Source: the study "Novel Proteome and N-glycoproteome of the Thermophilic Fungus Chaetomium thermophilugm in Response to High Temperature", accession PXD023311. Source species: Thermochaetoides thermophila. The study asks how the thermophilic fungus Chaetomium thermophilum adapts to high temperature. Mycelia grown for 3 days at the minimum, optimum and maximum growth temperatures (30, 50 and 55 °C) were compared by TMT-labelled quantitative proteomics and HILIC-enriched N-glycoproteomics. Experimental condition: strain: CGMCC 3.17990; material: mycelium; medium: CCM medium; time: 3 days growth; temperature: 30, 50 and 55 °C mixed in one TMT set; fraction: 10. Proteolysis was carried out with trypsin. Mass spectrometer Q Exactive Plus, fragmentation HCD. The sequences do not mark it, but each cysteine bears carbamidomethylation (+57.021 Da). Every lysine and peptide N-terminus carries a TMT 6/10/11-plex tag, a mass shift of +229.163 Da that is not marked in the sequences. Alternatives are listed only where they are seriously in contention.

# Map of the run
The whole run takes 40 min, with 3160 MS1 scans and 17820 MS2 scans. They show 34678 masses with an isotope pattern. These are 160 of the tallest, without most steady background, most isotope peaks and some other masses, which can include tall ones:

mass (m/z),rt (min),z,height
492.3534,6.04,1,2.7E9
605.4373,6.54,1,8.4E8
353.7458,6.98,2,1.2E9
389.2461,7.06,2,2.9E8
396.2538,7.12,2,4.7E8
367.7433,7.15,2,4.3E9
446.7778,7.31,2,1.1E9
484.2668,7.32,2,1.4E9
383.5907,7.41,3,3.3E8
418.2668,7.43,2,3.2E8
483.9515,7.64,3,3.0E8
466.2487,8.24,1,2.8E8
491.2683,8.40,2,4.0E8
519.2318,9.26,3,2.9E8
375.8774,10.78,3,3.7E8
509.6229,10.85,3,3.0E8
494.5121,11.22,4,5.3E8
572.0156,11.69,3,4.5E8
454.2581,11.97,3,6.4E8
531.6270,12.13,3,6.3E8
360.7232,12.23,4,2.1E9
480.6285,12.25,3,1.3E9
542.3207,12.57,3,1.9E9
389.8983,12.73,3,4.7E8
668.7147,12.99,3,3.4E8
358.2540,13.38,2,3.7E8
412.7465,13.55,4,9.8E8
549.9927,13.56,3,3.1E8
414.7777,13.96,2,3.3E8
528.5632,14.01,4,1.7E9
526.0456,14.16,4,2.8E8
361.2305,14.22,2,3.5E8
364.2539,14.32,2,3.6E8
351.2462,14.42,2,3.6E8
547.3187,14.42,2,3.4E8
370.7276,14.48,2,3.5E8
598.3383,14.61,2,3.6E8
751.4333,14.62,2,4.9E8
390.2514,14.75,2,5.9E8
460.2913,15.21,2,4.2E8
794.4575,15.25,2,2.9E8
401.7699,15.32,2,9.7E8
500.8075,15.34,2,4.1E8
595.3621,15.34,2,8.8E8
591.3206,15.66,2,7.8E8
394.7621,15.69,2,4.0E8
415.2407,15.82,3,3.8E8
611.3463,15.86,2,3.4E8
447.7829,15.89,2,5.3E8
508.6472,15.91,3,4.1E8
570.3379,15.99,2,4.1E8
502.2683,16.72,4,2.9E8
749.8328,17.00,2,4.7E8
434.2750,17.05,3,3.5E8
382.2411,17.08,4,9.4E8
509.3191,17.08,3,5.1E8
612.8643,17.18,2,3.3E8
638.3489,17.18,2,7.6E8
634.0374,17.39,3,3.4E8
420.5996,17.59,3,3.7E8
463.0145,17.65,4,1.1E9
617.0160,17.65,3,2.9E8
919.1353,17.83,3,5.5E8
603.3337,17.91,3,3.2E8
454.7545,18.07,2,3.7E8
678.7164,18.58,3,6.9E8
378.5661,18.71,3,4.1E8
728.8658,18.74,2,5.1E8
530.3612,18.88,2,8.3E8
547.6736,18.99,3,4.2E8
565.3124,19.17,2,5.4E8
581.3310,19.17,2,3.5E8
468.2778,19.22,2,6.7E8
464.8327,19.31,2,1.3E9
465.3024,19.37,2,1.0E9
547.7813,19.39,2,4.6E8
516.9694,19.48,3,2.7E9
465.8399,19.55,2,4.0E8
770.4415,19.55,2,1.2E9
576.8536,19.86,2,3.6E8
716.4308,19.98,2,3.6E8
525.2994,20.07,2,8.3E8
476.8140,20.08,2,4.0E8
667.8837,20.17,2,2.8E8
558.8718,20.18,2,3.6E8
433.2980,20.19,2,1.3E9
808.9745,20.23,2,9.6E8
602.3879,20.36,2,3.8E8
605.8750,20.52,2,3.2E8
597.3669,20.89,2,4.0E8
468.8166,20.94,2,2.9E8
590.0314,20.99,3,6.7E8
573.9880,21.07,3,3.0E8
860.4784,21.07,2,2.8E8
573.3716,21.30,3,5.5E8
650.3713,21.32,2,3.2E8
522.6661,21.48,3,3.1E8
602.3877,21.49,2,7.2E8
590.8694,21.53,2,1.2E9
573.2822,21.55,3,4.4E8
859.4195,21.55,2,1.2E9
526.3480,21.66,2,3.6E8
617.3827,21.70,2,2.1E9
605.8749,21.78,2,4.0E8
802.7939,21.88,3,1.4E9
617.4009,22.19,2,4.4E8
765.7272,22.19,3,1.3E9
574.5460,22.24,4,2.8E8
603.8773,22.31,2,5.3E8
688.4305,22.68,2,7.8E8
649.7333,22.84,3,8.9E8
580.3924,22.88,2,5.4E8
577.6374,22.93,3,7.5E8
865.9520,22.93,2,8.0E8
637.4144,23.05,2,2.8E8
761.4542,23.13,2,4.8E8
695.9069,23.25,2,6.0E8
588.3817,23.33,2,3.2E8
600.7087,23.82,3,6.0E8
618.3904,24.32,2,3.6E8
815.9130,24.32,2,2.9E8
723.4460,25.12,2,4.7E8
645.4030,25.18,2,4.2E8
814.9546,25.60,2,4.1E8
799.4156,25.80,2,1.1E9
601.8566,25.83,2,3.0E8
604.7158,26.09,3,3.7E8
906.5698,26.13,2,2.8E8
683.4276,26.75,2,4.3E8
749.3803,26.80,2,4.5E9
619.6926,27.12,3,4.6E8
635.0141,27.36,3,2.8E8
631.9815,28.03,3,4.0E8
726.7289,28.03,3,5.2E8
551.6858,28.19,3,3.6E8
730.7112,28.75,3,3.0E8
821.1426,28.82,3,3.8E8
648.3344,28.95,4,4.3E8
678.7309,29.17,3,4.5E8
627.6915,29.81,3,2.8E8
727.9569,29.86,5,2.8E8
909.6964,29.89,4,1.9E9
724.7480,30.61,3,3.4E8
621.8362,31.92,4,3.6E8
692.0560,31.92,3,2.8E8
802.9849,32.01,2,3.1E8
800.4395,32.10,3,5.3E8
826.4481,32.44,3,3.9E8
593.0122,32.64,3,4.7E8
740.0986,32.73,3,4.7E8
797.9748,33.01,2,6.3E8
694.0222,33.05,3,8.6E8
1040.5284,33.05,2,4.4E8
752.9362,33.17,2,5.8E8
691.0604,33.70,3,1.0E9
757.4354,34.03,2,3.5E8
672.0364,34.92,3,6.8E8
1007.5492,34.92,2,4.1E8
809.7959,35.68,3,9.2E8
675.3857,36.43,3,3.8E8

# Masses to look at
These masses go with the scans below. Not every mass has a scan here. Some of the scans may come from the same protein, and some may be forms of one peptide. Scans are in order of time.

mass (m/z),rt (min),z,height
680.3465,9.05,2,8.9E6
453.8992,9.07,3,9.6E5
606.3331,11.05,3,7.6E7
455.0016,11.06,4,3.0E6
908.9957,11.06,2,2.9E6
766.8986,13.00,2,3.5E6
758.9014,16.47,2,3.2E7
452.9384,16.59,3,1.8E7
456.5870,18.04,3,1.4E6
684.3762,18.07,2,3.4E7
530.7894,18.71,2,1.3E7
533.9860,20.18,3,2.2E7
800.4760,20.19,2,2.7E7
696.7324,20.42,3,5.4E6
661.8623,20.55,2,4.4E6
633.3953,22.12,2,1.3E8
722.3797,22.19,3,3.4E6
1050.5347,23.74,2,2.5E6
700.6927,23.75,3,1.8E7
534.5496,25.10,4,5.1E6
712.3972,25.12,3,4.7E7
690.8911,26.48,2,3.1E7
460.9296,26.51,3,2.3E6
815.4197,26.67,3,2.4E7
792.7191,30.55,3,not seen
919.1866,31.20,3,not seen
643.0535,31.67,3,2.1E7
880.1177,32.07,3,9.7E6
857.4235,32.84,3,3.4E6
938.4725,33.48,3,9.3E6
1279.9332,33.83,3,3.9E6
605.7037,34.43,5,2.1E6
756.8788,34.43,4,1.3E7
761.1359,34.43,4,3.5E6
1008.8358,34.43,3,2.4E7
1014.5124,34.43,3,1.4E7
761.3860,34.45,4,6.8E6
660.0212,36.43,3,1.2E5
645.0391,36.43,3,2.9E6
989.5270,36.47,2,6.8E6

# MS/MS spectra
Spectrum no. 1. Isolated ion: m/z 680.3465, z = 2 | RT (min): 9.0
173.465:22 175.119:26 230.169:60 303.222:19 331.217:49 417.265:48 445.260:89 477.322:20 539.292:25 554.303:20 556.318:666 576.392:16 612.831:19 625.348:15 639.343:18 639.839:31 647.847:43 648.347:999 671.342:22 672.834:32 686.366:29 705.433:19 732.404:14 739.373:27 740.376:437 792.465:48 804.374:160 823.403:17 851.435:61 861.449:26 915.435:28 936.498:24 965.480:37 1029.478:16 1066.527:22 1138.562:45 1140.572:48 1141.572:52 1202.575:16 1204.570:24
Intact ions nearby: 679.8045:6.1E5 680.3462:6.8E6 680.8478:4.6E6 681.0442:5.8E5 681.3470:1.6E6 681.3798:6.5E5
Peaks accounted for:
175.119	y1 +R
556.318	y5
671.342	y6 +D
915.435	y8 +PM(+15.99)
1029.478	y9 +N
331.217	b1 +T
445.260	b2 +N
804.374	b5 +PM(+15.99)D
539.292	y5-NH3
851.435	y8-CH4SO
965.480	y9-CH4SO
625.348	b4-CH4SO
740.376	b5-CH4SO
936.498	b7-CH4SO
303.222	a1
417.265	a2
648.347	parent-CH4SO++
230.169	tag ion
Putative peptide: TNPM(+15.99)DPVQGR
Assignment confidence: high
Could also be: none close

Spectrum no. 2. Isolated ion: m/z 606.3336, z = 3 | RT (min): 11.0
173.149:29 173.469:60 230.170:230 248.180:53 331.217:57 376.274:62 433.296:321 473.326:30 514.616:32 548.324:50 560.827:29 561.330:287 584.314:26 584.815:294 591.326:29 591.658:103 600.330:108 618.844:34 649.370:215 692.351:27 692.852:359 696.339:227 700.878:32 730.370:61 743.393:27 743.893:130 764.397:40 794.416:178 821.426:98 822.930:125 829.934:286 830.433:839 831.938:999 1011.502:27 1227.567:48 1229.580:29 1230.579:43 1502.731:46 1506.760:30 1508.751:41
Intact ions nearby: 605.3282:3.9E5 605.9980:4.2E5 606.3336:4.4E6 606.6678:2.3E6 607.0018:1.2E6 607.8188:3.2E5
Peaks accounted for:
376.274	y1 +K
433.296	y2 +G
548.324	y3 +D
649.370	y4 +T
764.397	y5 +D
561.330	y6++ +K
618.844	y7++ +D
743.893	y9++ +SY
331.217	b1 +T
696.339	b4 +SYD
584.815	b6++ +KD
692.852	b8++ +TD
600.330	parent-H2O+++
230.170	tag ion
Putative peptide: TSYDKDTDGK
Assignment confidence: high
Could also be: none close

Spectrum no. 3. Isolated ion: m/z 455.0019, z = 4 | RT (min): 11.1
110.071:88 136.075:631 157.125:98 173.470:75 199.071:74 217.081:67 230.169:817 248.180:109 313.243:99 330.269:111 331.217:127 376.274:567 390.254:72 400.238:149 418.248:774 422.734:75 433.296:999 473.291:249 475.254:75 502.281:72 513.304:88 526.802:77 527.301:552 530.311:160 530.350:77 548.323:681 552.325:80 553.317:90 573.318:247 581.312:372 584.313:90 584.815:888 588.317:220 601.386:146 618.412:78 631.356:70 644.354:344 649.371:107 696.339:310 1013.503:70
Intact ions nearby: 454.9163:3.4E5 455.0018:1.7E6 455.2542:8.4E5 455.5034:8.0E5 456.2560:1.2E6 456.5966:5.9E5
The same neutral mass as scan 2, in a different charge state and at about the same time. The peaks in common include scan 2's b1, b4, b6++, y1, y2, y3 and y4.
Peaks accounted for:
376.274	y1 +K
433.296	y2 +G
548.323	y3 +D
649.371	y4 +T
331.217	b1 +T
418.248	b2 +S
581.312	b3 +Y
696.339	b4 +D
527.301	b5++ +K
584.815	b6++ +D
530.311	y3-H2O
631.356	y4-H2O
552.325	y6-H2O++
400.238	b2-H2O
390.254	a2
553.317	a3
199.071	DT-H2O internal
217.081	DT internal
473.291	DK internal
588.317	DKD internal
136.075	immonium Y
230.169	tag ion
Putative peptide: TSYDKDTDGK
Assignment confidence: high
Could also be: none close

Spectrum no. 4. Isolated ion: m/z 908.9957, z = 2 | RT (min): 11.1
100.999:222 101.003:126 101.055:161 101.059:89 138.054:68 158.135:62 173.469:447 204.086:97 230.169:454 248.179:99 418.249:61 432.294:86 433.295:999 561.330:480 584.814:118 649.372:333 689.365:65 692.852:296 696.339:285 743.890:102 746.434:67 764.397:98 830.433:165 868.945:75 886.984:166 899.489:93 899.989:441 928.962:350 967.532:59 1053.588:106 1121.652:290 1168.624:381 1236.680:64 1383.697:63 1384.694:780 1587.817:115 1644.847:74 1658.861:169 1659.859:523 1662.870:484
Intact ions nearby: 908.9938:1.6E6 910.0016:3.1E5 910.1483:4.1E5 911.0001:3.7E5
Same neutral mass as scan 3, at another charge and at about the same time. The peaks in common include scan 3's b2, b4, b6++, y2 and y4.
Peaks accounted for:
433.295	y2 +GK
649.372	y4 +TD
764.397	y5 +D
1121.652	y6 +K
561.330	y6++
1236.680	y7 +D
743.890	y9++ +SY
418.249	b2 +TS
696.339	b4 +YD
1053.588	b5 +K
1168.624	b6 +D
584.814	b6++
1384.694	b8 +TD
692.852	b8++
899.989	parent-H2O++
689.365	DKDT internal
230.169	tag ion
Putative peptide: TSYDKDTDGK
Assignment confidence: high
Could also be: none close

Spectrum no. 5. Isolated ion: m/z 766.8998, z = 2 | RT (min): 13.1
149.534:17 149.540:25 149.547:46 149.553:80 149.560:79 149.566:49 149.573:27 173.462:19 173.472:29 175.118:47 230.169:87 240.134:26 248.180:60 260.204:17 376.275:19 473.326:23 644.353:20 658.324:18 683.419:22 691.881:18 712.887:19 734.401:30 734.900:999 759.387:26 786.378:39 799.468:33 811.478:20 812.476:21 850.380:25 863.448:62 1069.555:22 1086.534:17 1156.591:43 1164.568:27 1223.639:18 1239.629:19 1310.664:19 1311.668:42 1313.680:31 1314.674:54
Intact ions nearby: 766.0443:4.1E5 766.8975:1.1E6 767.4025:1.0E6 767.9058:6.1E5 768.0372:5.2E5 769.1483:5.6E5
Peaks accounted for:
175.118	y1 +R
683.419	y6
811.478	y7 +Q
1069.555	y9 +EE
1156.591	y10 +S
850.380	b5
658.324	b4-CH4SO
786.378	b5-CH4SO
1223.639	b9-CH4SO
734.900	parent-CH4SO++
230.169	tag ion
Putative peptide: M(+15.99)SEEQPLQVAR
Assignment confidence: fairly high
Could also be: none close

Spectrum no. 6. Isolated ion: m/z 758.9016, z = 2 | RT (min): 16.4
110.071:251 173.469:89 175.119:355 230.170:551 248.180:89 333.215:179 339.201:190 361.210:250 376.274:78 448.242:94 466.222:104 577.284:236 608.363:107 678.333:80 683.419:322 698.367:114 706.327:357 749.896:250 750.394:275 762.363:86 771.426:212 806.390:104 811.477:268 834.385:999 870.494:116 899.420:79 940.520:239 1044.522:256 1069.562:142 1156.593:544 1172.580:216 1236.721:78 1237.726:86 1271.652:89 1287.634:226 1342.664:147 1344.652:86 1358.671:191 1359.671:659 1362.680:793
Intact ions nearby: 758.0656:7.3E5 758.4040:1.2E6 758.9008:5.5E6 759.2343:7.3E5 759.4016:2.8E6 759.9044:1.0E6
Relative to scan 5, the neutral mass is about 16.00 Da lighter. The peaks in common include that scan's y1, y6, y7, y9 and y10. Moved by the same mass: scan 5's b5 to 834.385.
Peaks accounted for:
175.119	y1 +R
683.419	y6
811.477	y7 +Q
940.520	y8 +E
1069.562	y9 +E
1156.593	y10 +S
361.210	b1 +M
448.242	b2 +S
577.284	b3 +E
706.327	b4 +E
834.385	b5 +Q
1044.522	b7 +PL
1172.580	b8 +Q
1271.652	b9 +V
333.215	a1
678.333	a4
806.390	a5
749.896	parent-H2O++
750.394	parent-NH3++
339.201	QPL internal
230.170	tag ion
Putative peptide: MSEEQPLQVAR
Assignment confidence: high
Could also be: none close
Likely interfering peptide: EAM(+15.99)GGAHHGPVLVYMTK (3+, m/z 758.07): y1 376.274, y3 608.363, b6 762.363, y4 771.426, y5 870.494, b7 899.420, y9 1236.721

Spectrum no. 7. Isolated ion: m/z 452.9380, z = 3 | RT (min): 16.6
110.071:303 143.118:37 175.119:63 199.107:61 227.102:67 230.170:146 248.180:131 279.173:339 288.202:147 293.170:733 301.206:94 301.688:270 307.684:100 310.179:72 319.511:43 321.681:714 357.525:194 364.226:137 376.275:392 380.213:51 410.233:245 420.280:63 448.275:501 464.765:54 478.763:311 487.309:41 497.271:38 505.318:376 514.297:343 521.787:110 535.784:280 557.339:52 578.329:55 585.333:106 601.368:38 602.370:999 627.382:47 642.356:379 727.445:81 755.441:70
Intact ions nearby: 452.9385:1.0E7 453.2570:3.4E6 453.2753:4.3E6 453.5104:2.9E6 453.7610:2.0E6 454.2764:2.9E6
Peaks accounted for:
376.275	y1 +K
505.318	y2 +E
602.370	y3 +P
301.688	y3++
301.206	b1 +A
448.275	b2 +F
585.333	b3 +H
293.170	b3++
642.356	b4 +G
321.681	b4++
755.441	b5 +L
487.309	y2-H2O
420.280	a2
557.339	a3
727.445	a5
199.107	PE-CO internal
227.102	PE internal
110.071	immonium H
230.170	tag ion
Putative peptide: AFHGLPEK
Assignment confidence: high
Could also be: none close

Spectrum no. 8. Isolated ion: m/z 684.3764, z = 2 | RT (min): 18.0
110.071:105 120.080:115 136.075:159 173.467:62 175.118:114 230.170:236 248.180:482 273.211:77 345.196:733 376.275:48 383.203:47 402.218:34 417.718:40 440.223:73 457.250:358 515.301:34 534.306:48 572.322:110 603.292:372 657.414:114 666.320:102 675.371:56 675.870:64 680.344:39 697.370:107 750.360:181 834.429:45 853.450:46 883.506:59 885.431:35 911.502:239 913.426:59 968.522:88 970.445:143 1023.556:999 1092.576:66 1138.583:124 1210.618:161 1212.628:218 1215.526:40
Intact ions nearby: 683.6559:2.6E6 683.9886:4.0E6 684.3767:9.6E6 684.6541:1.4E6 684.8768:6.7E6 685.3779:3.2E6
Peaks accounted for:
175.118	y1 +R
457.250	y4 +GPQ
853.450	y8
1023.556	y10 +GL
345.196	b1 +N(+0.98)
402.218	b2 +G
515.301	b3 +L
572.322	b4 +G
911.502	b7 +LPE
968.522	b8 +G
383.203	y3-NH3
440.223	y4-NH3
666.320	y6-NH3
883.506	a7
675.371	parent-H2O++
230.170	tag ion
675.870	parent-H2O++ isotope
Putative peptide: N(+0.98)GLGLPEGPQR
Assignment confidence: high
Could also be: none close

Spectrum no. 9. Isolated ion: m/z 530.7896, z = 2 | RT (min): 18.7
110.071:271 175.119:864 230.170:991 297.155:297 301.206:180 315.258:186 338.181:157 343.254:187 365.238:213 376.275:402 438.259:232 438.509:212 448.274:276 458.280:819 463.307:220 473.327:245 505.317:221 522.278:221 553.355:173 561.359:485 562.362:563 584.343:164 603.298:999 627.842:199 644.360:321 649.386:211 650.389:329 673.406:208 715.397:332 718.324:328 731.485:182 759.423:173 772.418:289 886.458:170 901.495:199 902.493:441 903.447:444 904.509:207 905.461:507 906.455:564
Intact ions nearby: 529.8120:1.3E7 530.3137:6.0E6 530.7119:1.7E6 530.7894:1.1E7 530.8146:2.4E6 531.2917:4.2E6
Peaks accounted for:
175.119	y1 +R
603.298	y5
718.324	y6 +D
343.254	b1 +I
458.280	b2 +D
644.360	b3 +W
715.397	b4 +A
772.418	b5 +G
886.458	b6 +N
315.258	a1
522.278	parent-NH3++
230.170	tag ion
Putative peptide: IDWAGNR
Assignment confidence: high
Could also be: none close

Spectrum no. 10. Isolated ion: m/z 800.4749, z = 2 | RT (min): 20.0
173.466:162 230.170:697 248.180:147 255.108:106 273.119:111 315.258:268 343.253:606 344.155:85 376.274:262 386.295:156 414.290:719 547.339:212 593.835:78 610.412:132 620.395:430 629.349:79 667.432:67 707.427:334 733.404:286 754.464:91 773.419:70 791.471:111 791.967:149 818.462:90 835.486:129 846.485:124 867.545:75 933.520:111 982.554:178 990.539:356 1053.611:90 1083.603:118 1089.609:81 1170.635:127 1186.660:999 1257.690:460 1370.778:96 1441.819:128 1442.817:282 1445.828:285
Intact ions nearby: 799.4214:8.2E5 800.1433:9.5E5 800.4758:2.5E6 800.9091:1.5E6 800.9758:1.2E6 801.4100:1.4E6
Peaks accounted for:
376.274	y1 +K
547.339	y3 +GN
733.404	y5 +GE
846.485	y6 +L
933.520	y7 +S
990.539	y8 +G
1089.609	y9 +V
1186.660	y10 +P
593.835	y10++
1257.690	y11 +A
629.349	y11++
343.253	b1 +L
414.290	b2 +A
610.412	b4 +PV
667.432	b5 +G
754.464	b6 +S
867.545	b7 +L
1053.611	b9 +GE
315.258	a1
386.295	a2
791.471	parent-H2O++
791.967	parent-NH3++
230.170	tag ion
Putative peptide: LAPVGSLGEGNK
Assignment confidence: high
Could also be: none close

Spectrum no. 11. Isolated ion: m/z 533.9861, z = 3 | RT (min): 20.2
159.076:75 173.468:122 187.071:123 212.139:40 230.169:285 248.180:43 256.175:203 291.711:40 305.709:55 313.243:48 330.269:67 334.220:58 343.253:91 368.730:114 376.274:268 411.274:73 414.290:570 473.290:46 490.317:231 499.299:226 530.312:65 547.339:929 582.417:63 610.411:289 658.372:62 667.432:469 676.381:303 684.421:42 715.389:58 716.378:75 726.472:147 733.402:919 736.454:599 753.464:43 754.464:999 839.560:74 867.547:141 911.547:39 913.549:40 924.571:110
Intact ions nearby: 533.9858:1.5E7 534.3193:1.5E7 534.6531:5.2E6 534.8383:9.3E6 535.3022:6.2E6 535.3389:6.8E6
The same neutral mass as scan 10, at another charge and at about the same time. Recurring here: that scan's b2, b4, b5, b6, b7, y1, y3 and y5.
Peaks accounted for:
376.274	y1 +K
490.317	y2 +N
547.339	y3 +G
676.381	y4 +E
733.402	y5 +G
343.253	b1 +L
414.290	b2 +A
610.411	b4 +PV
667.432	b5 +G
754.464	b6 +S
867.547	b7 +L
924.571	b8 +G
473.290	y2-NH3
530.312	y3-NH3
658.372	y4-H2O
715.389	y5-H2O
716.378	y5-NH3
736.454	b6-H2O
582.417	a4
726.472	a6
159.076	GE-CO internal
187.071	GE internal
230.169	tag ion
Putative peptide: LAPVGSLGEGNK
Assignment confidence: high
Could also be: none close

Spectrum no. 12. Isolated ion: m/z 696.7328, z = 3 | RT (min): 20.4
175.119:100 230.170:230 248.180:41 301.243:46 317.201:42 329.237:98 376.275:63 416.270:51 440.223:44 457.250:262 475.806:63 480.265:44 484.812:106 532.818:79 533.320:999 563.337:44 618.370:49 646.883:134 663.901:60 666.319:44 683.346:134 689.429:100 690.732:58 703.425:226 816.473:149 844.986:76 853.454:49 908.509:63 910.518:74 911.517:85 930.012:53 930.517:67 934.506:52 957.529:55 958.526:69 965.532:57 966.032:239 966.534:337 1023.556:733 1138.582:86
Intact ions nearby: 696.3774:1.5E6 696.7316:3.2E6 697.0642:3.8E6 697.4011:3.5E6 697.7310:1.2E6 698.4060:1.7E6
Compared with scan 8, this peptide measures about 720.44 Da heavier. Shared peaks include that scan's y1, y4, y8 and y10.
Peaks accounted for:
175.119	y1 +R
457.250	y4 +GPQ
683.346	y6 +PE
853.454	y8 +GL
966.534	y9 +L
1023.556	y10 +G
1138.582	y11 +N(+0.98)
317.201	b1 +S
480.265	b2 +Y
475.806	b4++ +IK
533.320	b5++ +N(+0.98)
618.370	b7++ +GL
646.883	b8++ +G
703.425	b9++ +L
816.473	b11++ +PE
844.986	b12++ +G
957.529	b14++ +PQ
440.223	y4-NH3
666.319	y6-NH3
690.732	parent-H2O+++
230.170	tag ion
Putative peptide: SYIKN(+0.98)GLGLPEGPQR
Assignment confidence: high
Could also be: none close

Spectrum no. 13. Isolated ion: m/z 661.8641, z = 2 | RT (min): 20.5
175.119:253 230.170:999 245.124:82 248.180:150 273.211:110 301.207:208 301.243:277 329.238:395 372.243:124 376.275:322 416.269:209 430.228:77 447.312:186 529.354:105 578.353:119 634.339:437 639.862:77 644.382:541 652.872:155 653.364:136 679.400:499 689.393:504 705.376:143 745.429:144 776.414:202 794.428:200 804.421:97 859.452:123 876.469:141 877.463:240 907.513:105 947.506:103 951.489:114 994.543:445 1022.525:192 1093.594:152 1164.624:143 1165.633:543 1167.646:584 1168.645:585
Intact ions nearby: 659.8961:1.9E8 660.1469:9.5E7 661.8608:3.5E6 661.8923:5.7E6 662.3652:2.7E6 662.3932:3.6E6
Peaks accounted for:
175.119	y1 +R
689.393	y7
804.421	y8 +D
951.489	y9 +F
1022.525	y10 +A
301.207	b1 +A
372.243	b2 +A
634.339	b4 +FD
705.376	b5 +A
776.414	b6 +A
877.463	b7 +T
245.124	y2-NH3
859.452	b7-H2O
273.211	a1
230.170	tag ion
Putative peptide: AAFDAATLASR
Assignment confidence: high
Could also be: none close
Likely interfering peptide: VSLDTMAK (2+, m/z 661.89): y1 376.275, b2 416.269, y2 447.312, b3 529.354, y3 578.353, b4 644.382, y4 679.400, b5 745.429, y5 794.428, b6 876.469, y6 907.513, b7 947.506, y7 994.543

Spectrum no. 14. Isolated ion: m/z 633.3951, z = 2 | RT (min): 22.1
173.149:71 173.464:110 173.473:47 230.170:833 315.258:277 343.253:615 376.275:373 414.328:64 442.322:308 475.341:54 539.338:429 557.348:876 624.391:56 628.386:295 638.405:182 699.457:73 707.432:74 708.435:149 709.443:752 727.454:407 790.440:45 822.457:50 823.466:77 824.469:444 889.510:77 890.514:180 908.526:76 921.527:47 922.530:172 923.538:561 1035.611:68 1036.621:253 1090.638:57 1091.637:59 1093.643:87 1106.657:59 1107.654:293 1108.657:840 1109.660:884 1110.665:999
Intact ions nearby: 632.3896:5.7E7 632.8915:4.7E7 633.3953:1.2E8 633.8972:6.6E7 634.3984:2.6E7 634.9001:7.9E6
Peaks accounted for:
376.275	y1 +K
539.338	y2 +Y
638.405	y3 +V
709.443	y4 +A
824.469	y5 +D
923.538	y6 +V
343.253	b1 +L
442.322	b2 +V
557.348	b3 +D
628.386	b4 +A
727.454	b5 +V
890.514	b6 +Y
315.258	a1
414.328	a2
699.457	a5
624.391	parent-H2O++
230.170	tag ion
Putative peptide: LVDAVYK
Assignment confidence: high
Could also be: none close

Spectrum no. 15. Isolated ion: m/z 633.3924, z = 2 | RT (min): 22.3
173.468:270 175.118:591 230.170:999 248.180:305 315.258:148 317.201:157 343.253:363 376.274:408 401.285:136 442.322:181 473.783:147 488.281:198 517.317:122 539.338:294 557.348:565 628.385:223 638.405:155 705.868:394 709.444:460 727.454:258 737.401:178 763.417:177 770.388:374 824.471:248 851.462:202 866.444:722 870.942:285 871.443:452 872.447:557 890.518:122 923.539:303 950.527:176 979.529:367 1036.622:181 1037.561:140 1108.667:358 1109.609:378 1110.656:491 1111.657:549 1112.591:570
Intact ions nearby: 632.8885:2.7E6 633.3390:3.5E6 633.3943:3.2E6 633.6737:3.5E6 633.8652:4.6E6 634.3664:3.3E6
Same precursor as scan 14 and at about the same time. Shared peaks include scan 14's b5, b6, y1, y2, y3, y4, y5 and y6.
Peaks accounted for:
376.274	y1 +K
539.338	y2 +Y
638.405	y3 +V
709.444	y4 +A
824.471	y5 +D
923.539	y6 +V
343.253	b1 +L
442.322	b2 +V
557.348	b3 +D
628.385	b4 +A
727.454	b5 +V
890.518	b6 +Y
315.258	a1
230.170	tag ion
Putative peptide: LVDAVYK
Assignment confidence: fairly high
Could also be: none close

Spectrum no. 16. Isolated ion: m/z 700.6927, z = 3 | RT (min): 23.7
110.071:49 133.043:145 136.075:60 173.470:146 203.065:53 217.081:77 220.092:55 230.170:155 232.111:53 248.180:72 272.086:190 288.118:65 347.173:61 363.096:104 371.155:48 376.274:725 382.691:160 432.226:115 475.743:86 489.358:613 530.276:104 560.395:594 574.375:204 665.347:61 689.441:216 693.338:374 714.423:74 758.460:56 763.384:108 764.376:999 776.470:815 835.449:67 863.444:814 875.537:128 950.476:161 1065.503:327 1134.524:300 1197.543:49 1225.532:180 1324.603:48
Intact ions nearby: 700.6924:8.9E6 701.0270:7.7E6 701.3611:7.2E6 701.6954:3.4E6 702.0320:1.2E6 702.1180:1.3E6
Peaks accounted for:
376.274	y1 +K
489.358	y2 +L
560.395	y3 +A
689.441	y4 +E
776.470	y5 +S
875.537	y6 +V
530.276	b3 +DQG
693.338	b4 +Y
764.376	b5 +A
863.444	b6 +V
950.476	b7 +S
1065.503	b8 +D
1225.532	b9 +C
1324.603	b10 +V
758.460	y5-H2O
665.347	a4
835.449	a6
1197.543	a9
203.065	SD internal
217.081	SE internal
288.118	SEA internal
363.096	SDC internal
133.043	immonium C(cam)
136.075	immonium Y
230.170	tag ion
Putative peptide: DQGYAVSDCVSEALK
Assignment confidence: high
Could also be: none close

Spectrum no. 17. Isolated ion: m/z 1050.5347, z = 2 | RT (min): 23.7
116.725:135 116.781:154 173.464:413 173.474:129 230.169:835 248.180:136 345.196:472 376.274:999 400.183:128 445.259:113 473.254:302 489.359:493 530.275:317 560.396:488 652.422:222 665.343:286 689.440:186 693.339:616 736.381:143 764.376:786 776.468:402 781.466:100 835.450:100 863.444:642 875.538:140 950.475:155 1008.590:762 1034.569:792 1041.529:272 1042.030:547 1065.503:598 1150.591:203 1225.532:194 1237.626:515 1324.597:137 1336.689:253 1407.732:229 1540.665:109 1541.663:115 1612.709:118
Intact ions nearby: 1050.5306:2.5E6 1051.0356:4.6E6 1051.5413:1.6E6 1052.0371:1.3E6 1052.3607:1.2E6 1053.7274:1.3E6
Same neutral mass as scan 16, in a different charge state and at about the same time. Recurring here: that scan's b9, b10, y1, y2, y3, y4, y5 and y6.
Peaks accounted for:
376.274	y1 +K
489.359	y2 +L
560.396	y3 +A
689.440	y4 +E
776.468	y5 +S
875.538	y6 +V
1150.591	y8 +DC
1237.626	y9 +S
1336.689	y10 +V
1407.732	y11 +A
345.196	b1 +D
473.254	b2 +Q
530.275	b3 +G
693.339	b4 +Y
764.376	b5 +A
863.444	b6 +V
950.475	b7 +S
1065.503	b8 +D
1225.532	b9 +C
1324.597	b10 +V
1540.665	b12 +SE
445.259	a2
665.343	a4
736.381	a5
835.450	a6
1041.529	parent-H2O++
1042.030	parent-NH3++
230.169	tag ion
1541.663	b12 isotope
Putative peptide: DQGYAVSDCVSEALK
Assignment confidence: high
Could also be: none close

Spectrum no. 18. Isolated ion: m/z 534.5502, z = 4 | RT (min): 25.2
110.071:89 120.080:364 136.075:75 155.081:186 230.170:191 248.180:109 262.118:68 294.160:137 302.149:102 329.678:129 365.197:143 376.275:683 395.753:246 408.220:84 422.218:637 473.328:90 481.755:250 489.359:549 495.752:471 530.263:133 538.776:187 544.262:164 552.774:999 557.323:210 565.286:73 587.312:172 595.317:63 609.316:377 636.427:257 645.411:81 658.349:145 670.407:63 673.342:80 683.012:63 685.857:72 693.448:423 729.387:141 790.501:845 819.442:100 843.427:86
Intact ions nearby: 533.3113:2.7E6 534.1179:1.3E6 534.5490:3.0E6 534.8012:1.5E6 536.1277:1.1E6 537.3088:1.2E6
Peaks accounted for:
376.275	y1 +K
489.359	y2 +L
636.427	y3 +F
693.448	y4 +G
790.501	y5 +P
395.753	y5++
587.312	b3 +YGH
294.160	b3++
658.349	b4 +A
329.678	b4++
729.387	b5 +A
365.197	b5++
843.427	b6 +N
422.218	b6++
495.752	b7++ +F
552.774	b8++ +N
609.316	b9++ +L
673.342	b10++ +Q
544.262	b8-NH3++
155.081	PG internal
262.118	NF internal
302.149	PGF internal
110.071	immonium H
120.080	immonium F
136.075	immonium Y
230.170	tag ion
Putative peptide: YGHAANFNLQPGFLK
Assignment confidence: high
Could also be: none close

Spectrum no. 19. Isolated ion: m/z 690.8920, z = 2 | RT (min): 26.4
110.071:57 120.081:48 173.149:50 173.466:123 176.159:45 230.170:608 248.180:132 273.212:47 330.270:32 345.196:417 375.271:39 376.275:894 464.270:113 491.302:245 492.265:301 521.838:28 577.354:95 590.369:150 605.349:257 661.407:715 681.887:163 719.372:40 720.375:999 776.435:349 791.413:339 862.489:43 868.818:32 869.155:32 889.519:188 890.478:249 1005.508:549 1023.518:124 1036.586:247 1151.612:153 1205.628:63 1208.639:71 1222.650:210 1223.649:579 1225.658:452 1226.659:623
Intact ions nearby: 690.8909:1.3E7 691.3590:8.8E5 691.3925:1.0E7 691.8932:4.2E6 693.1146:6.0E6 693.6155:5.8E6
Peaks accounted for:
376.275	y1 +K
491.302	y2 +D
590.369	y3 +V
661.407	y4 +A
776.435	y5 +D
889.519	y6 +L
1036.586	y7 +F
345.196	b1 +D
492.265	b2 +F
605.349	b3 +L
720.375	b4 +D
791.413	b5 +A
890.478	b6 +V
1005.508	b7 +D
464.270	a2
577.354	a3
862.489	a6
681.887	parent-H2O++
120.081	immonium F
230.170	tag ion
Putative peptide: DFLDAVDK
Assignment confidence: high
Could also be: none close

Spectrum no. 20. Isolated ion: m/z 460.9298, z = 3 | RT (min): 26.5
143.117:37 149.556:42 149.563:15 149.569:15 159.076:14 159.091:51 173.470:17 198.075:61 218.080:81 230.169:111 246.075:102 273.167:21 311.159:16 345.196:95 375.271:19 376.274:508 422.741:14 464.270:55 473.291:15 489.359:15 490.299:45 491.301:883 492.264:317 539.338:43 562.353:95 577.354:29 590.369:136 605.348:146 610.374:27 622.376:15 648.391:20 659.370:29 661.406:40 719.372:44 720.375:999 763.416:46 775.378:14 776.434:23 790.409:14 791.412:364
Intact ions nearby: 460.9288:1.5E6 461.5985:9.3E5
Same neutral mass as scan 19, in a different charge state and at about the same time. Recurring here: scan 19's b3, b4, b5, y1, y2, y3, y4 and y5.
Peaks accounted for:
376.274	y1 +K
491.301	y2 +D
590.369	y3 +V
661.406	y4 +A
776.434	y5 +D
345.196	b1 +D
492.264	b2 +F
605.348	b3 +L
720.375	b4 +D
791.412	b5 +A
473.291	y2-H2O
464.270	a2
577.354	a3
763.416	a5
230.169	tag ion
Putative peptide: DFLDAVDK
Assignment confidence: high
Could also be: none close

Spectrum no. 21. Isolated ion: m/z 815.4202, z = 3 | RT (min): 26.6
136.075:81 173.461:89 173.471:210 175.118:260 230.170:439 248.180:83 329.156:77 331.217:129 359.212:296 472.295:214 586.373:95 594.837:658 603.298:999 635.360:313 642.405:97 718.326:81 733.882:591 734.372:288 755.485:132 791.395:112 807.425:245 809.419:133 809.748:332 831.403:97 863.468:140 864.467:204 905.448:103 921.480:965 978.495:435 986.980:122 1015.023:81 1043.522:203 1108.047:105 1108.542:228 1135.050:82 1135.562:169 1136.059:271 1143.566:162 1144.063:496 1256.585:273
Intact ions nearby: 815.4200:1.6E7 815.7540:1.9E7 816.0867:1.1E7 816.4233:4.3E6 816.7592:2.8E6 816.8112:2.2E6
Against scan 9, the neutral mass is about 1383.67 Da heavier. Recurring here: scan 9's y1, y5 and y6.
Peaks accounted for:
175.118	y1 +R
603.298	y5
718.326	y6 +D
831.403	y7 +I
594.837	y8++ +K
733.882	y10++ +YD
791.395	y11++ +D
905.448	y13++ +VE
986.980	y14++ +Y
1043.522	y15++ +L
359.212	b1 +E
472.295	b2 +L
635.360	b3 +Y
863.468	b5 +VE
978.495	b6 +D
1256.585	b8 +YD
807.425	b9++ +K
921.480	b11++ +ID
1135.562	b15++
329.156	y3-NH3
331.217	a1
809.419	parent-H2O+++
809.748	parent-NH3+++
586.373	DKI internal
136.075	immonium Y
230.170	tag ion
1136.059	b15++ isotope
Putative peptide: ELYVEDYDKIDWAGNR
Assignment confidence: high
Could also be: none close

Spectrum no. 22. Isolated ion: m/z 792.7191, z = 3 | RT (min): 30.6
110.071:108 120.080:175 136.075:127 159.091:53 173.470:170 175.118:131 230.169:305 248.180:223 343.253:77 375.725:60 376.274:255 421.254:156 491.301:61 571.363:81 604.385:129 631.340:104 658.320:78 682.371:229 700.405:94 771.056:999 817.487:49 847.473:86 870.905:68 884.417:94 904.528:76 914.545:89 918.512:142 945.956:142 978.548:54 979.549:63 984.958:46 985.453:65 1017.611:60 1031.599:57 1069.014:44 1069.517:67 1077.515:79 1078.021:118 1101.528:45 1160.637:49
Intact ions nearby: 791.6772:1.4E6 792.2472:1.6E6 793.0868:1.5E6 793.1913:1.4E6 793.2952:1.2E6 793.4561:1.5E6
Peaks accounted for:
175.118	y1 +R
421.254	y3 +VF
343.253	b1 +I
571.363	b3 +LD
700.405	b4 +E
847.473	b5 +F
918.512	b6 +A
1031.599	b7 +I
1160.637	b8 +E
771.056	parent-CH4SO+++
120.080	immonium F
230.169	tag ion
Putative peptide: ILDEFAIECSM(+15.99)REDVFR at M+1
Assignment confidence: medium
Could also be: ILDEFAIECSM(+15.99)R(+0.98)EDVFR (very low)
Either deamidation, or the instrument picked a heavier isotope.

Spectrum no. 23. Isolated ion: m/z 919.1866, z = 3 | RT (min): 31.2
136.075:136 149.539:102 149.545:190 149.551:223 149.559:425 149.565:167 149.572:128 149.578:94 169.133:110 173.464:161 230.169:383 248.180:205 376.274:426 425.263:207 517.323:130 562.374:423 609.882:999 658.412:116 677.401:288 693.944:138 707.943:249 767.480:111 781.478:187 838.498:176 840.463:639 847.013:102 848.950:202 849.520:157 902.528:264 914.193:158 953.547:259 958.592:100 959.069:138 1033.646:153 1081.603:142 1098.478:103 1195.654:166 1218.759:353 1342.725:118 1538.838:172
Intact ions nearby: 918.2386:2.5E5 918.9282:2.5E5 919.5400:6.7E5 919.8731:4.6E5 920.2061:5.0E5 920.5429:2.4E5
Peaks accounted for: -
Putative peptide: none found

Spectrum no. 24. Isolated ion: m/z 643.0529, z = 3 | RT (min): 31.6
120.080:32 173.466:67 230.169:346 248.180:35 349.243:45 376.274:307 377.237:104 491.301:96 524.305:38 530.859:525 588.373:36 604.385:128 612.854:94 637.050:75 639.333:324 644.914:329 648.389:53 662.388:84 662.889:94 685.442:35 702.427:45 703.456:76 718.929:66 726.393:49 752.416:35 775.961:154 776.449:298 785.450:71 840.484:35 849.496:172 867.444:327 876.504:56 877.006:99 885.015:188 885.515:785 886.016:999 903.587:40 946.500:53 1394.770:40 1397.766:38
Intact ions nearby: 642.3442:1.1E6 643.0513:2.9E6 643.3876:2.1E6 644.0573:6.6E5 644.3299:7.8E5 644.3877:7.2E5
Peaks accounted for:
376.274	y1 +K
491.301	y2 +D
604.385	y3 +I
703.456	y4 +V
530.859	y5++ +K
588.373	y6++ +D
644.914	y7++ +L
702.427	y8++ +D
775.961	y9++ +F
377.237	b1 +F
524.305	b2 +F
639.333	b3 +D
752.416	b4 +L
867.444	b5 +D
612.854	b6++ +K
662.388	b7++ +V
718.929	b8++ +I
776.449	b9++ +D
685.442	y4-H2O
349.243	a1
637.050	parent-H2O+++
120.080	immonium F
230.169	tag ion
662.889	b7++ isotope
Putative peptide: FFDLDKVIDK
Assignment confidence: high
Could also be: none close

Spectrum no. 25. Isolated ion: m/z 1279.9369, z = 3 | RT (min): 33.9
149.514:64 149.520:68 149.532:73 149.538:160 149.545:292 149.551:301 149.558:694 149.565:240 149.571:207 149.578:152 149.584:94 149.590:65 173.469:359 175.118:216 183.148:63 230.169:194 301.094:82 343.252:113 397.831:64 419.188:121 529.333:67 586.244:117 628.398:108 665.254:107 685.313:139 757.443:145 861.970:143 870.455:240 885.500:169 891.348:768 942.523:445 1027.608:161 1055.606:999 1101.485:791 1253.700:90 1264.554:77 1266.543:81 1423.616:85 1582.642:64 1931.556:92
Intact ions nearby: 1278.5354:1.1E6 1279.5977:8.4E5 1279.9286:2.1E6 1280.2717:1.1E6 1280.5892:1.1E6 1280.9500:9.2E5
Peaks accounted for:
175.118	y1 +R
419.188	y3 +ED
665.254	y5 +MD
891.348	y7 +PE
1101.485	y9 +PI
1264.554	y10 +Y
1582.642	y13 +CGT
343.252	b1 +L
529.333	b2 +W
628.398	b3 +V
757.443	b4 +E
885.500	b5 +Q
942.523	b6 +G
1055.606	b7 +L
1253.700	b9 +PT
1027.608	a7
586.244	PTESGN internal
230.169	tag ion
Putative peptide: LWVEQGLPTESGNVWTVECGTYPIPEMDEDR at M+1
Assignment confidence: high
Could also be: none close

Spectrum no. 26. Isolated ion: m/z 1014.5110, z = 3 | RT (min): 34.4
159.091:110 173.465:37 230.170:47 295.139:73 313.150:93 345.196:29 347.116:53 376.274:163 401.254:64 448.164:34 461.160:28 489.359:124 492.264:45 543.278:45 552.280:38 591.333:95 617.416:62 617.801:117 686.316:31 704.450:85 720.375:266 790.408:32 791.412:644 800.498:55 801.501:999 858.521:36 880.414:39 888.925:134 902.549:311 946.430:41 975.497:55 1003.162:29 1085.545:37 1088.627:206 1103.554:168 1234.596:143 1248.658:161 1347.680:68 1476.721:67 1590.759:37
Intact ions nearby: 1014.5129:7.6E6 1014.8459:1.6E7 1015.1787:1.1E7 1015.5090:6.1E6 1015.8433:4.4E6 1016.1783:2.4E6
Peaks accounted for:
376.274	y1 +K
489.359	y2 +L
617.416	y3 +Q
704.450	y4 +S
801.501	y5 +P
401.254	y5++
902.549	y6 +T
1088.627	y7 +W
1248.658	y8 +C
345.196	b1 +D
492.264	b2 +F
591.333	b3 +V
720.375	b4 +E
791.412	b5 +A
975.497	b7 +PS
1103.554	b8 +Q
1234.596	b9 +M
1347.680	b10 +L
1476.721	b11 +E
1590.759	b12 +N
1085.545	b8-H2O
295.139	PSQ-H2O internal
313.150	PSQ internal
347.116	CW internal
448.164	CWT internal
686.316	PSQMLE internal
159.091	immonium W
230.170	tag ion
Putative peptide: DFVEAPSQMLENW(+15.99)CWTPSQLK at M+1
Assignment confidence: fairly high
Could also be: none close

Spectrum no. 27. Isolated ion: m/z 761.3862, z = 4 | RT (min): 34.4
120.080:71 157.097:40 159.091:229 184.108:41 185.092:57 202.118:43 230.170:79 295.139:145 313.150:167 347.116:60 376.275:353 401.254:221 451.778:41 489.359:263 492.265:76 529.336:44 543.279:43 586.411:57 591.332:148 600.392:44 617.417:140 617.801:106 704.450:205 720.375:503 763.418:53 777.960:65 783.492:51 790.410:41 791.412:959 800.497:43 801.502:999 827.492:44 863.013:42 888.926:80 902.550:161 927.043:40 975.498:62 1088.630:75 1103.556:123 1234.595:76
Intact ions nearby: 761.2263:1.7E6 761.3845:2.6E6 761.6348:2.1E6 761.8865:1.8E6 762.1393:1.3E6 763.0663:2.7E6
Peaks accounted for:
376.275	y1 +K
489.359	y2 +L
617.417	y3 +Q
704.450	y4 +S
801.502	y5 +P
401.254	y5++
902.550	y6 +T
451.778	y6++
1088.630	y7 +W
492.265	b2 +DF
591.332	b3 +V
720.375	b4 +E
791.412	b5 +A
975.498	b7 +PS
1103.556	b8 +Q
1234.595	b9 +M
600.392	y3-NH3
783.492	y5-H2O
763.418	a5
157.097	PS-CO internal
185.092	PS internal
295.139	PSQ-H2O internal
313.150	PSQ internal
347.116	CW internal
120.080	immonium F
159.091	immonium W
230.170	tag ion
Putative peptide: DFVEAPSQMLENW(+15.99)CWTPSQLK at M+2
Assignment confidence: low
Could also be: DFVEAPSQMLENWCW(+15.99)TPSQLK at M+2 (very low); DFVEAPSQM(+15.99)LENWCWTPSQLK at M+2 (very low)
Positional isomers that this scan does not fully resolve.

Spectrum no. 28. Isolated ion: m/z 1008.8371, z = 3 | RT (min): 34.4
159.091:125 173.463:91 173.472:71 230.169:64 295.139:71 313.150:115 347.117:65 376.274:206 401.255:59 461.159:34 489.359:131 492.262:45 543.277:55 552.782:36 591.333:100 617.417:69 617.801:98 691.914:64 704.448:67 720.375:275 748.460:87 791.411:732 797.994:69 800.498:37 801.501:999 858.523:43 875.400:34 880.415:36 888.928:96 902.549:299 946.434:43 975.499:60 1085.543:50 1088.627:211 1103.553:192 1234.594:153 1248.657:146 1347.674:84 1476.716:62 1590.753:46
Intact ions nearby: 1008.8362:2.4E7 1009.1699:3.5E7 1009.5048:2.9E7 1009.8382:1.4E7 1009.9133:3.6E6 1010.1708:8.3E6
Peaks accounted for:
376.274	y1 +K
489.359	y2 +L
617.417	y3 +Q
704.448	y4 +S
801.501	y5 +P
401.255	y5++
902.549	y6 +T
1088.627	y7 +W
1248.657	y8 +C
492.262	b2 +DF
591.333	b3 +V
720.375	b4 +E
791.411	b5 +A
975.499	b7 +PS
1103.553	b8 +Q
1234.594	b9 +M
1347.674	b10 +L
1476.716	b11 +E
1590.753	b12 +N
1085.543	b8-H2O
295.139	PSQ-H2O internal
313.150	PSQ internal
347.117	WC internal
461.159	NWC internal
159.091	immonium W
230.169	tag ion
Putative peptide: DFVEAPSQMLENWCWTPSQLK
Assignment confidence: high
Could also be: none close

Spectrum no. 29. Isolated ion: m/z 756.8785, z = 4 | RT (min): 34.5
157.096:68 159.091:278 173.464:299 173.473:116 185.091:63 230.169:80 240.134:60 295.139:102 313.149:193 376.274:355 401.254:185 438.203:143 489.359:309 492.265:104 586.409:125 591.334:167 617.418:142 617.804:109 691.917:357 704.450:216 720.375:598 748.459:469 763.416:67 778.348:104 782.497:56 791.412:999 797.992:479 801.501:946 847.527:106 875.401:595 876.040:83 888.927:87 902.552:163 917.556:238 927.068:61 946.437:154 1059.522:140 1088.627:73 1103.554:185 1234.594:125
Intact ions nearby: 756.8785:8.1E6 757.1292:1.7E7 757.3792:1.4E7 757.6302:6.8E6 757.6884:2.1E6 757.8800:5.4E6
Same neutral mass as scan 28, in a different charge state and at about the same time. Shared peaks include scan 28's y1, y2, y3, y4, y5, y5++, y6 and y7.
Peaks accounted for:
376.274	y1 +K
489.359	y2 +L
617.418	y3 +Q
704.450	y4 +S
801.501	y5 +P
401.254	y5++
902.552	y6 +T
1088.627	y7 +W
492.265	b2 +DF
591.334	b3 +V
720.375	b4 +E
791.412	b5 +A
1103.554	b8 +PSQ
1234.594	b9 +M
763.416	a5
157.096	PS-CO internal
185.091	PS internal
295.139	PSQ-H2O internal
313.149	PSQ internal
159.091	immonium W
230.169	tag ion
Putative peptide: DFVEAPSQMLENWCWTPSQLK
Assignment confidence: high
Could also be: none close

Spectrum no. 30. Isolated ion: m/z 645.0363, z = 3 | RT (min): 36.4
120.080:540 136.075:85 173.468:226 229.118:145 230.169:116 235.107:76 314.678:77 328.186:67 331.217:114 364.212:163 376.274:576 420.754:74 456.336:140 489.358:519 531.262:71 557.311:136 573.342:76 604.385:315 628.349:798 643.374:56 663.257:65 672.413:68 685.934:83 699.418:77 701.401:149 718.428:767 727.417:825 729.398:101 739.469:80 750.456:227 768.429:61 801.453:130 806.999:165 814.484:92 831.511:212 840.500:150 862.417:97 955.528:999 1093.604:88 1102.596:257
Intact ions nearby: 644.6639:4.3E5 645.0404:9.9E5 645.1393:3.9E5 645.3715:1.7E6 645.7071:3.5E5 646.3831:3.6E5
Peaks accounted for:
376.274	y1 +K
489.358	y2 +L
604.385	y3 +D
718.428	y4 +N
831.511	y5 +L
1093.604	y7 +DF
331.217	b1 +T
557.311	b3 +PQ(+0.98)
628.349	b4 +A
727.417	b5 +V
840.500	b6 +L
955.528	b7 +D
1102.596	b8 +F
701.401	y4-NH3
814.484	y5-NH3
699.418	a5
229.118	LD internal
328.186	VLD internal
120.080	immonium F
230.169	tag ion
Putative peptide: TPQ(+0.98)AVLDFLNDLK
Assignment confidence: fairly high
Could also be: none close

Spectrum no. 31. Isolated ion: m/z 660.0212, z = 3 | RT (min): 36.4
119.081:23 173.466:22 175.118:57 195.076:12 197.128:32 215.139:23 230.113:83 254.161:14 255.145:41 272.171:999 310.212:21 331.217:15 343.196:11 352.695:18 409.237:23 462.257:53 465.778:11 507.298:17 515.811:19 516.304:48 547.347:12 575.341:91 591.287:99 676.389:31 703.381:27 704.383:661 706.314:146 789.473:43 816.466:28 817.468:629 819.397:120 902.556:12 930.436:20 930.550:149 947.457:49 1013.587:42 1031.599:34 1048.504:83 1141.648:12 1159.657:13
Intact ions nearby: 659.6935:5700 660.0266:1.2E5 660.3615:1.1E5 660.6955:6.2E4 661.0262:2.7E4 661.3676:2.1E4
Peaks accounted for:
175.118	y1 +R
272.171	y2 +P
591.287	y5 +GFD
706.314	y6 +D
819.397	y7 +L
947.457	y8 +Q
1048.504	y9 +T
331.217	b1 +T
462.257	b2 +M
575.341	b3 +L
704.383	b4 +E
817.468	b5 +L
930.550	b6 +I
1031.599	b7 +T
1159.657	b8 +Q
254.161	y2-H2O
255.145	y2-NH3
930.436	y8-NH3
1013.587	b7-H2O
1141.648	b8-H2O
547.347	a3
676.389	a4
789.473	a5
902.556	a6
197.128	IT-H2O internal
215.139	IT internal
230.113	TQ internal
343.196	ITQ internal
Putative peptide: TMLELITQLDGFDPR
Assignment confidence: high
Could also be: none close

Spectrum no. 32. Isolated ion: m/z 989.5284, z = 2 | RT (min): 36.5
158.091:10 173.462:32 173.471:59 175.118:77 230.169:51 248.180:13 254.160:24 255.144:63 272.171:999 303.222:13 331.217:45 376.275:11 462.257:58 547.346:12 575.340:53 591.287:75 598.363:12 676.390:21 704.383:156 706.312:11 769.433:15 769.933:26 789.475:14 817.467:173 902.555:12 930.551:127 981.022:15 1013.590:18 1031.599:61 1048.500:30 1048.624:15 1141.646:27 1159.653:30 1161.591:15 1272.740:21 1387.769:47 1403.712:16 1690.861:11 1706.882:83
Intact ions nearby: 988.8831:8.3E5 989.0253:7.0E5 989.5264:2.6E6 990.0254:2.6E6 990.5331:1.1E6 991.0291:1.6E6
Same neutral mass as scan 31, at another charge and at about the same time. The peaks in common include that scan's b6, b7, b8, y1, y2, y5, y6 and y9.
Peaks accounted for:
175.118	y1 +R
272.171	y2 +P
591.287	y5 +GFD
706.312	y6 +D
1048.500	y9 +TQL
1161.591	y10 +I
1403.712	y12 +EL
331.217	b1 +T
462.257	b2 +M
575.340	b3 +L
704.383	b4 +E
817.467	b5 +L
930.551	b6 +I
1031.599	b7 +T
1159.653	b8 +Q
1272.740	b9 +L
1387.769	b10 +D
1706.882	b13 +GFD
158.091	y1-NH3
254.160	y2-H2O
255.144	y2-NH3
1013.590	b7-H2O
1141.646	b8-H2O
303.222	a1
547.346	a3
676.390	a4
789.475	a5
902.555	a6
981.022	parent-NH3++
230.169	tag ion
Putative peptide: TMLELITQLDGFDPR
Assignment confidence: high
Could also be: none close

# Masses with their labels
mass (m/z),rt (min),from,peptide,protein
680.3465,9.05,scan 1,TNPM(+15.99)DPVQGR,Metalloendopeptidase-like protein (G0S7K9)
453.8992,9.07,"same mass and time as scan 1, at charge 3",TNPM(+15.99)DPVQGR,Metalloendopeptidase-like protein (G0S7K9)
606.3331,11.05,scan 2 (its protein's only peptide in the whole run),TSYDKDTDGK,L-type lectin-like domain-containing protein (G0S517) (rests on one peptide)
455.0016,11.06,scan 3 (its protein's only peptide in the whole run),TSYDKDTDGK,L-type lectin-like domain-containing protein (G0S517) (rests on one peptide)
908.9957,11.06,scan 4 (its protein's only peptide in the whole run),TSYDKDTDGK,L-type lectin-like domain-containing protein (G0S517) (rests on one peptide)
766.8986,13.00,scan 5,M(+15.99)SEEQPLQVAR,26S proteasome regulatory subunit 7 homolog (G0SBR1)
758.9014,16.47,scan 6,MSEEQPLQVAR,26S proteasome regulatory subunit 7 homolog (G0SBR1)
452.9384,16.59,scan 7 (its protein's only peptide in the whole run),AFHGLPEK,Zn(2)-C6 fungal-type domain-containing protein (G0SD53) (rests on one peptide)
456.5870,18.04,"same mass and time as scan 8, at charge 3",N(+0.98)GLGLPEGPQR,Metalloendopeptidase-like protein (G0S7K9)
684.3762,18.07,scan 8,N(+0.98)GLGLPEGPQR,Metalloendopeptidase-like protein (G0S7K9)
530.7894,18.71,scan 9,IDWAGNR,Terpene cyclase/mutase family member (G0S783)
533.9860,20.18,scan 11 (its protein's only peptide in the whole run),LAPVGSLGEGNK,Cleavage and polyadenylation specificity factor subunit 5 (G0S693) (rests on one peptide)
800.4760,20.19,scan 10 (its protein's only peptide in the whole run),LAPVGSLGEGNK,Cleavage and polyadenylation specificity factor subunit 5 (G0S693) (rests on one peptide)
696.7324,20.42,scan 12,SYIKN(+0.98)GLGLPEGPQR,Metalloendopeptidase-like protein (G0S7K9)
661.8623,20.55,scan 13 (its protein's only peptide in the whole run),AAFDAATLASR,ERT1/acuK family PAS domain-containing protein (G0RZ33) (rests on one peptide)
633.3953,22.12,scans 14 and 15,LVDAVYK,Metalloendopeptidase-like protein (G0S7K9)
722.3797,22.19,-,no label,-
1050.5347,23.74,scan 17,DQGYAVSDCVSEALK,Terpene cyclase/mutase family member (G0S783)
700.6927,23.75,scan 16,DQGYAVSDCVSEALK,Terpene cyclase/mutase family member (G0S783)
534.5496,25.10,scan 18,YGHAANFNLQPGFLK,Metalloendopeptidase-like protein (G0S7K9)
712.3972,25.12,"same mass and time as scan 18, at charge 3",YGHAANFNLQPGFLK,Metalloendopeptidase-like protein (G0S7K9)
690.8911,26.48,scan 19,DFLDAVDK,26S proteasome regulatory subunit 7 homolog (G0SBR1)
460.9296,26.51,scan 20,DFLDAVDK,26S proteasome regulatory subunit 7 homolog (G0SBR1)
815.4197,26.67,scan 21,ELYVEDYDKIDWAGNR,Terpene cyclase/mutase family member (G0S783)
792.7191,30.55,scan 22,ILDEFAIECSM(+15.99)REDVFR at M+1 (uncertain),Metalloendopeptidase-like protein (G0S7K9)
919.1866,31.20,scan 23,no label,-
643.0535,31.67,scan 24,FFDLDKVIDK,Thiosulfate sulfurtransferase-like protein (G0SAW7)
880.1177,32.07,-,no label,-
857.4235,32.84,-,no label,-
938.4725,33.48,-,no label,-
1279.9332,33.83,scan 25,LWVEQGLPTESGNVWTVECGTYPIPEMDEDR at M+1,Thiosulfate sulfurtransferase-like protein (G0SAW7)
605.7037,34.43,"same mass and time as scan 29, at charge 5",DFVEAPSQMLENWCWTPSQLK,Metalloendopeptidase-like protein (G0S7K9)
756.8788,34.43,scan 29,DFVEAPSQMLENWCWTPSQLK,Metalloendopeptidase-like protein (G0S7K9)
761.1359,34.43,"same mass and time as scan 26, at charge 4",DFVEAPSQMLENW(+15.99)CWTPSQLK at M+1,Metalloendopeptidase-like protein (G0S7K9)
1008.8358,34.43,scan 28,DFVEAPSQMLENWCWTPSQLK,Metalloendopeptidase-like protein (G0S7K9)
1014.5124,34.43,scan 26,DFVEAPSQMLENW(+15.99)CWTPSQLK at M+1,Metalloendopeptidase-like protein (G0S7K9)
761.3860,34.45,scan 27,DFVEAPSQMLENW(+15.99)CWTPSQLK at M+2 (site uncertain),Metalloendopeptidase-like protein (G0S7K9)
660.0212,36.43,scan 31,TMLELITQLDGFDPR,26S proteasome regulatory subunit 7 homolog (G0SBR1)
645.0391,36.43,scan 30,TPQ(+0.98)AVLDFLNDLK,Metalloendopeptidase-like protein (G0S7K9)
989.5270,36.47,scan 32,TMLELITQLDGFDPR,26S proteasome regulatory subunit 7 homolog (G0SBR1)

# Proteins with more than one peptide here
- Scans 1, 8, 12, 14, 15, 18, 22, 26, 27, 28, 29 and 30: 8 peptides of Metalloendopeptidase-like protein (CTHT_0036690, G0S7K9, Chaetomium thermophilum). These scans cover residues 97-120, 161-175, 303-315, 453-467, 530-550 and 673-682 of its 722 residues.
- Scans 5, 6, 19, 20, 31 and 32: 3 peptides of 26S proteasome regulatory subunit 7 homolog (CTHT_0054470, G0SBR1, Chaetomium thermophilum). These scans cover residues 87-97, 300-314 and 410-417 of its 435 residues.
- Scans 9, 16, 17 and 21: 3 peptides of Terpene cyclase/mutase family member (CTHT_0027770, G0S783, Chaetomium thermophilum). These scans cover residues 290-305 and 478-492 of its 758 residues.
- Scans 24 and 25: 2 peptides of Thiosulfate sulfurtransferase-like protein (CTHT_0048050, G0SAW7, Chaetomium thermophilum). These scans cover residues 105-114 and 179-209 of its 350 residues.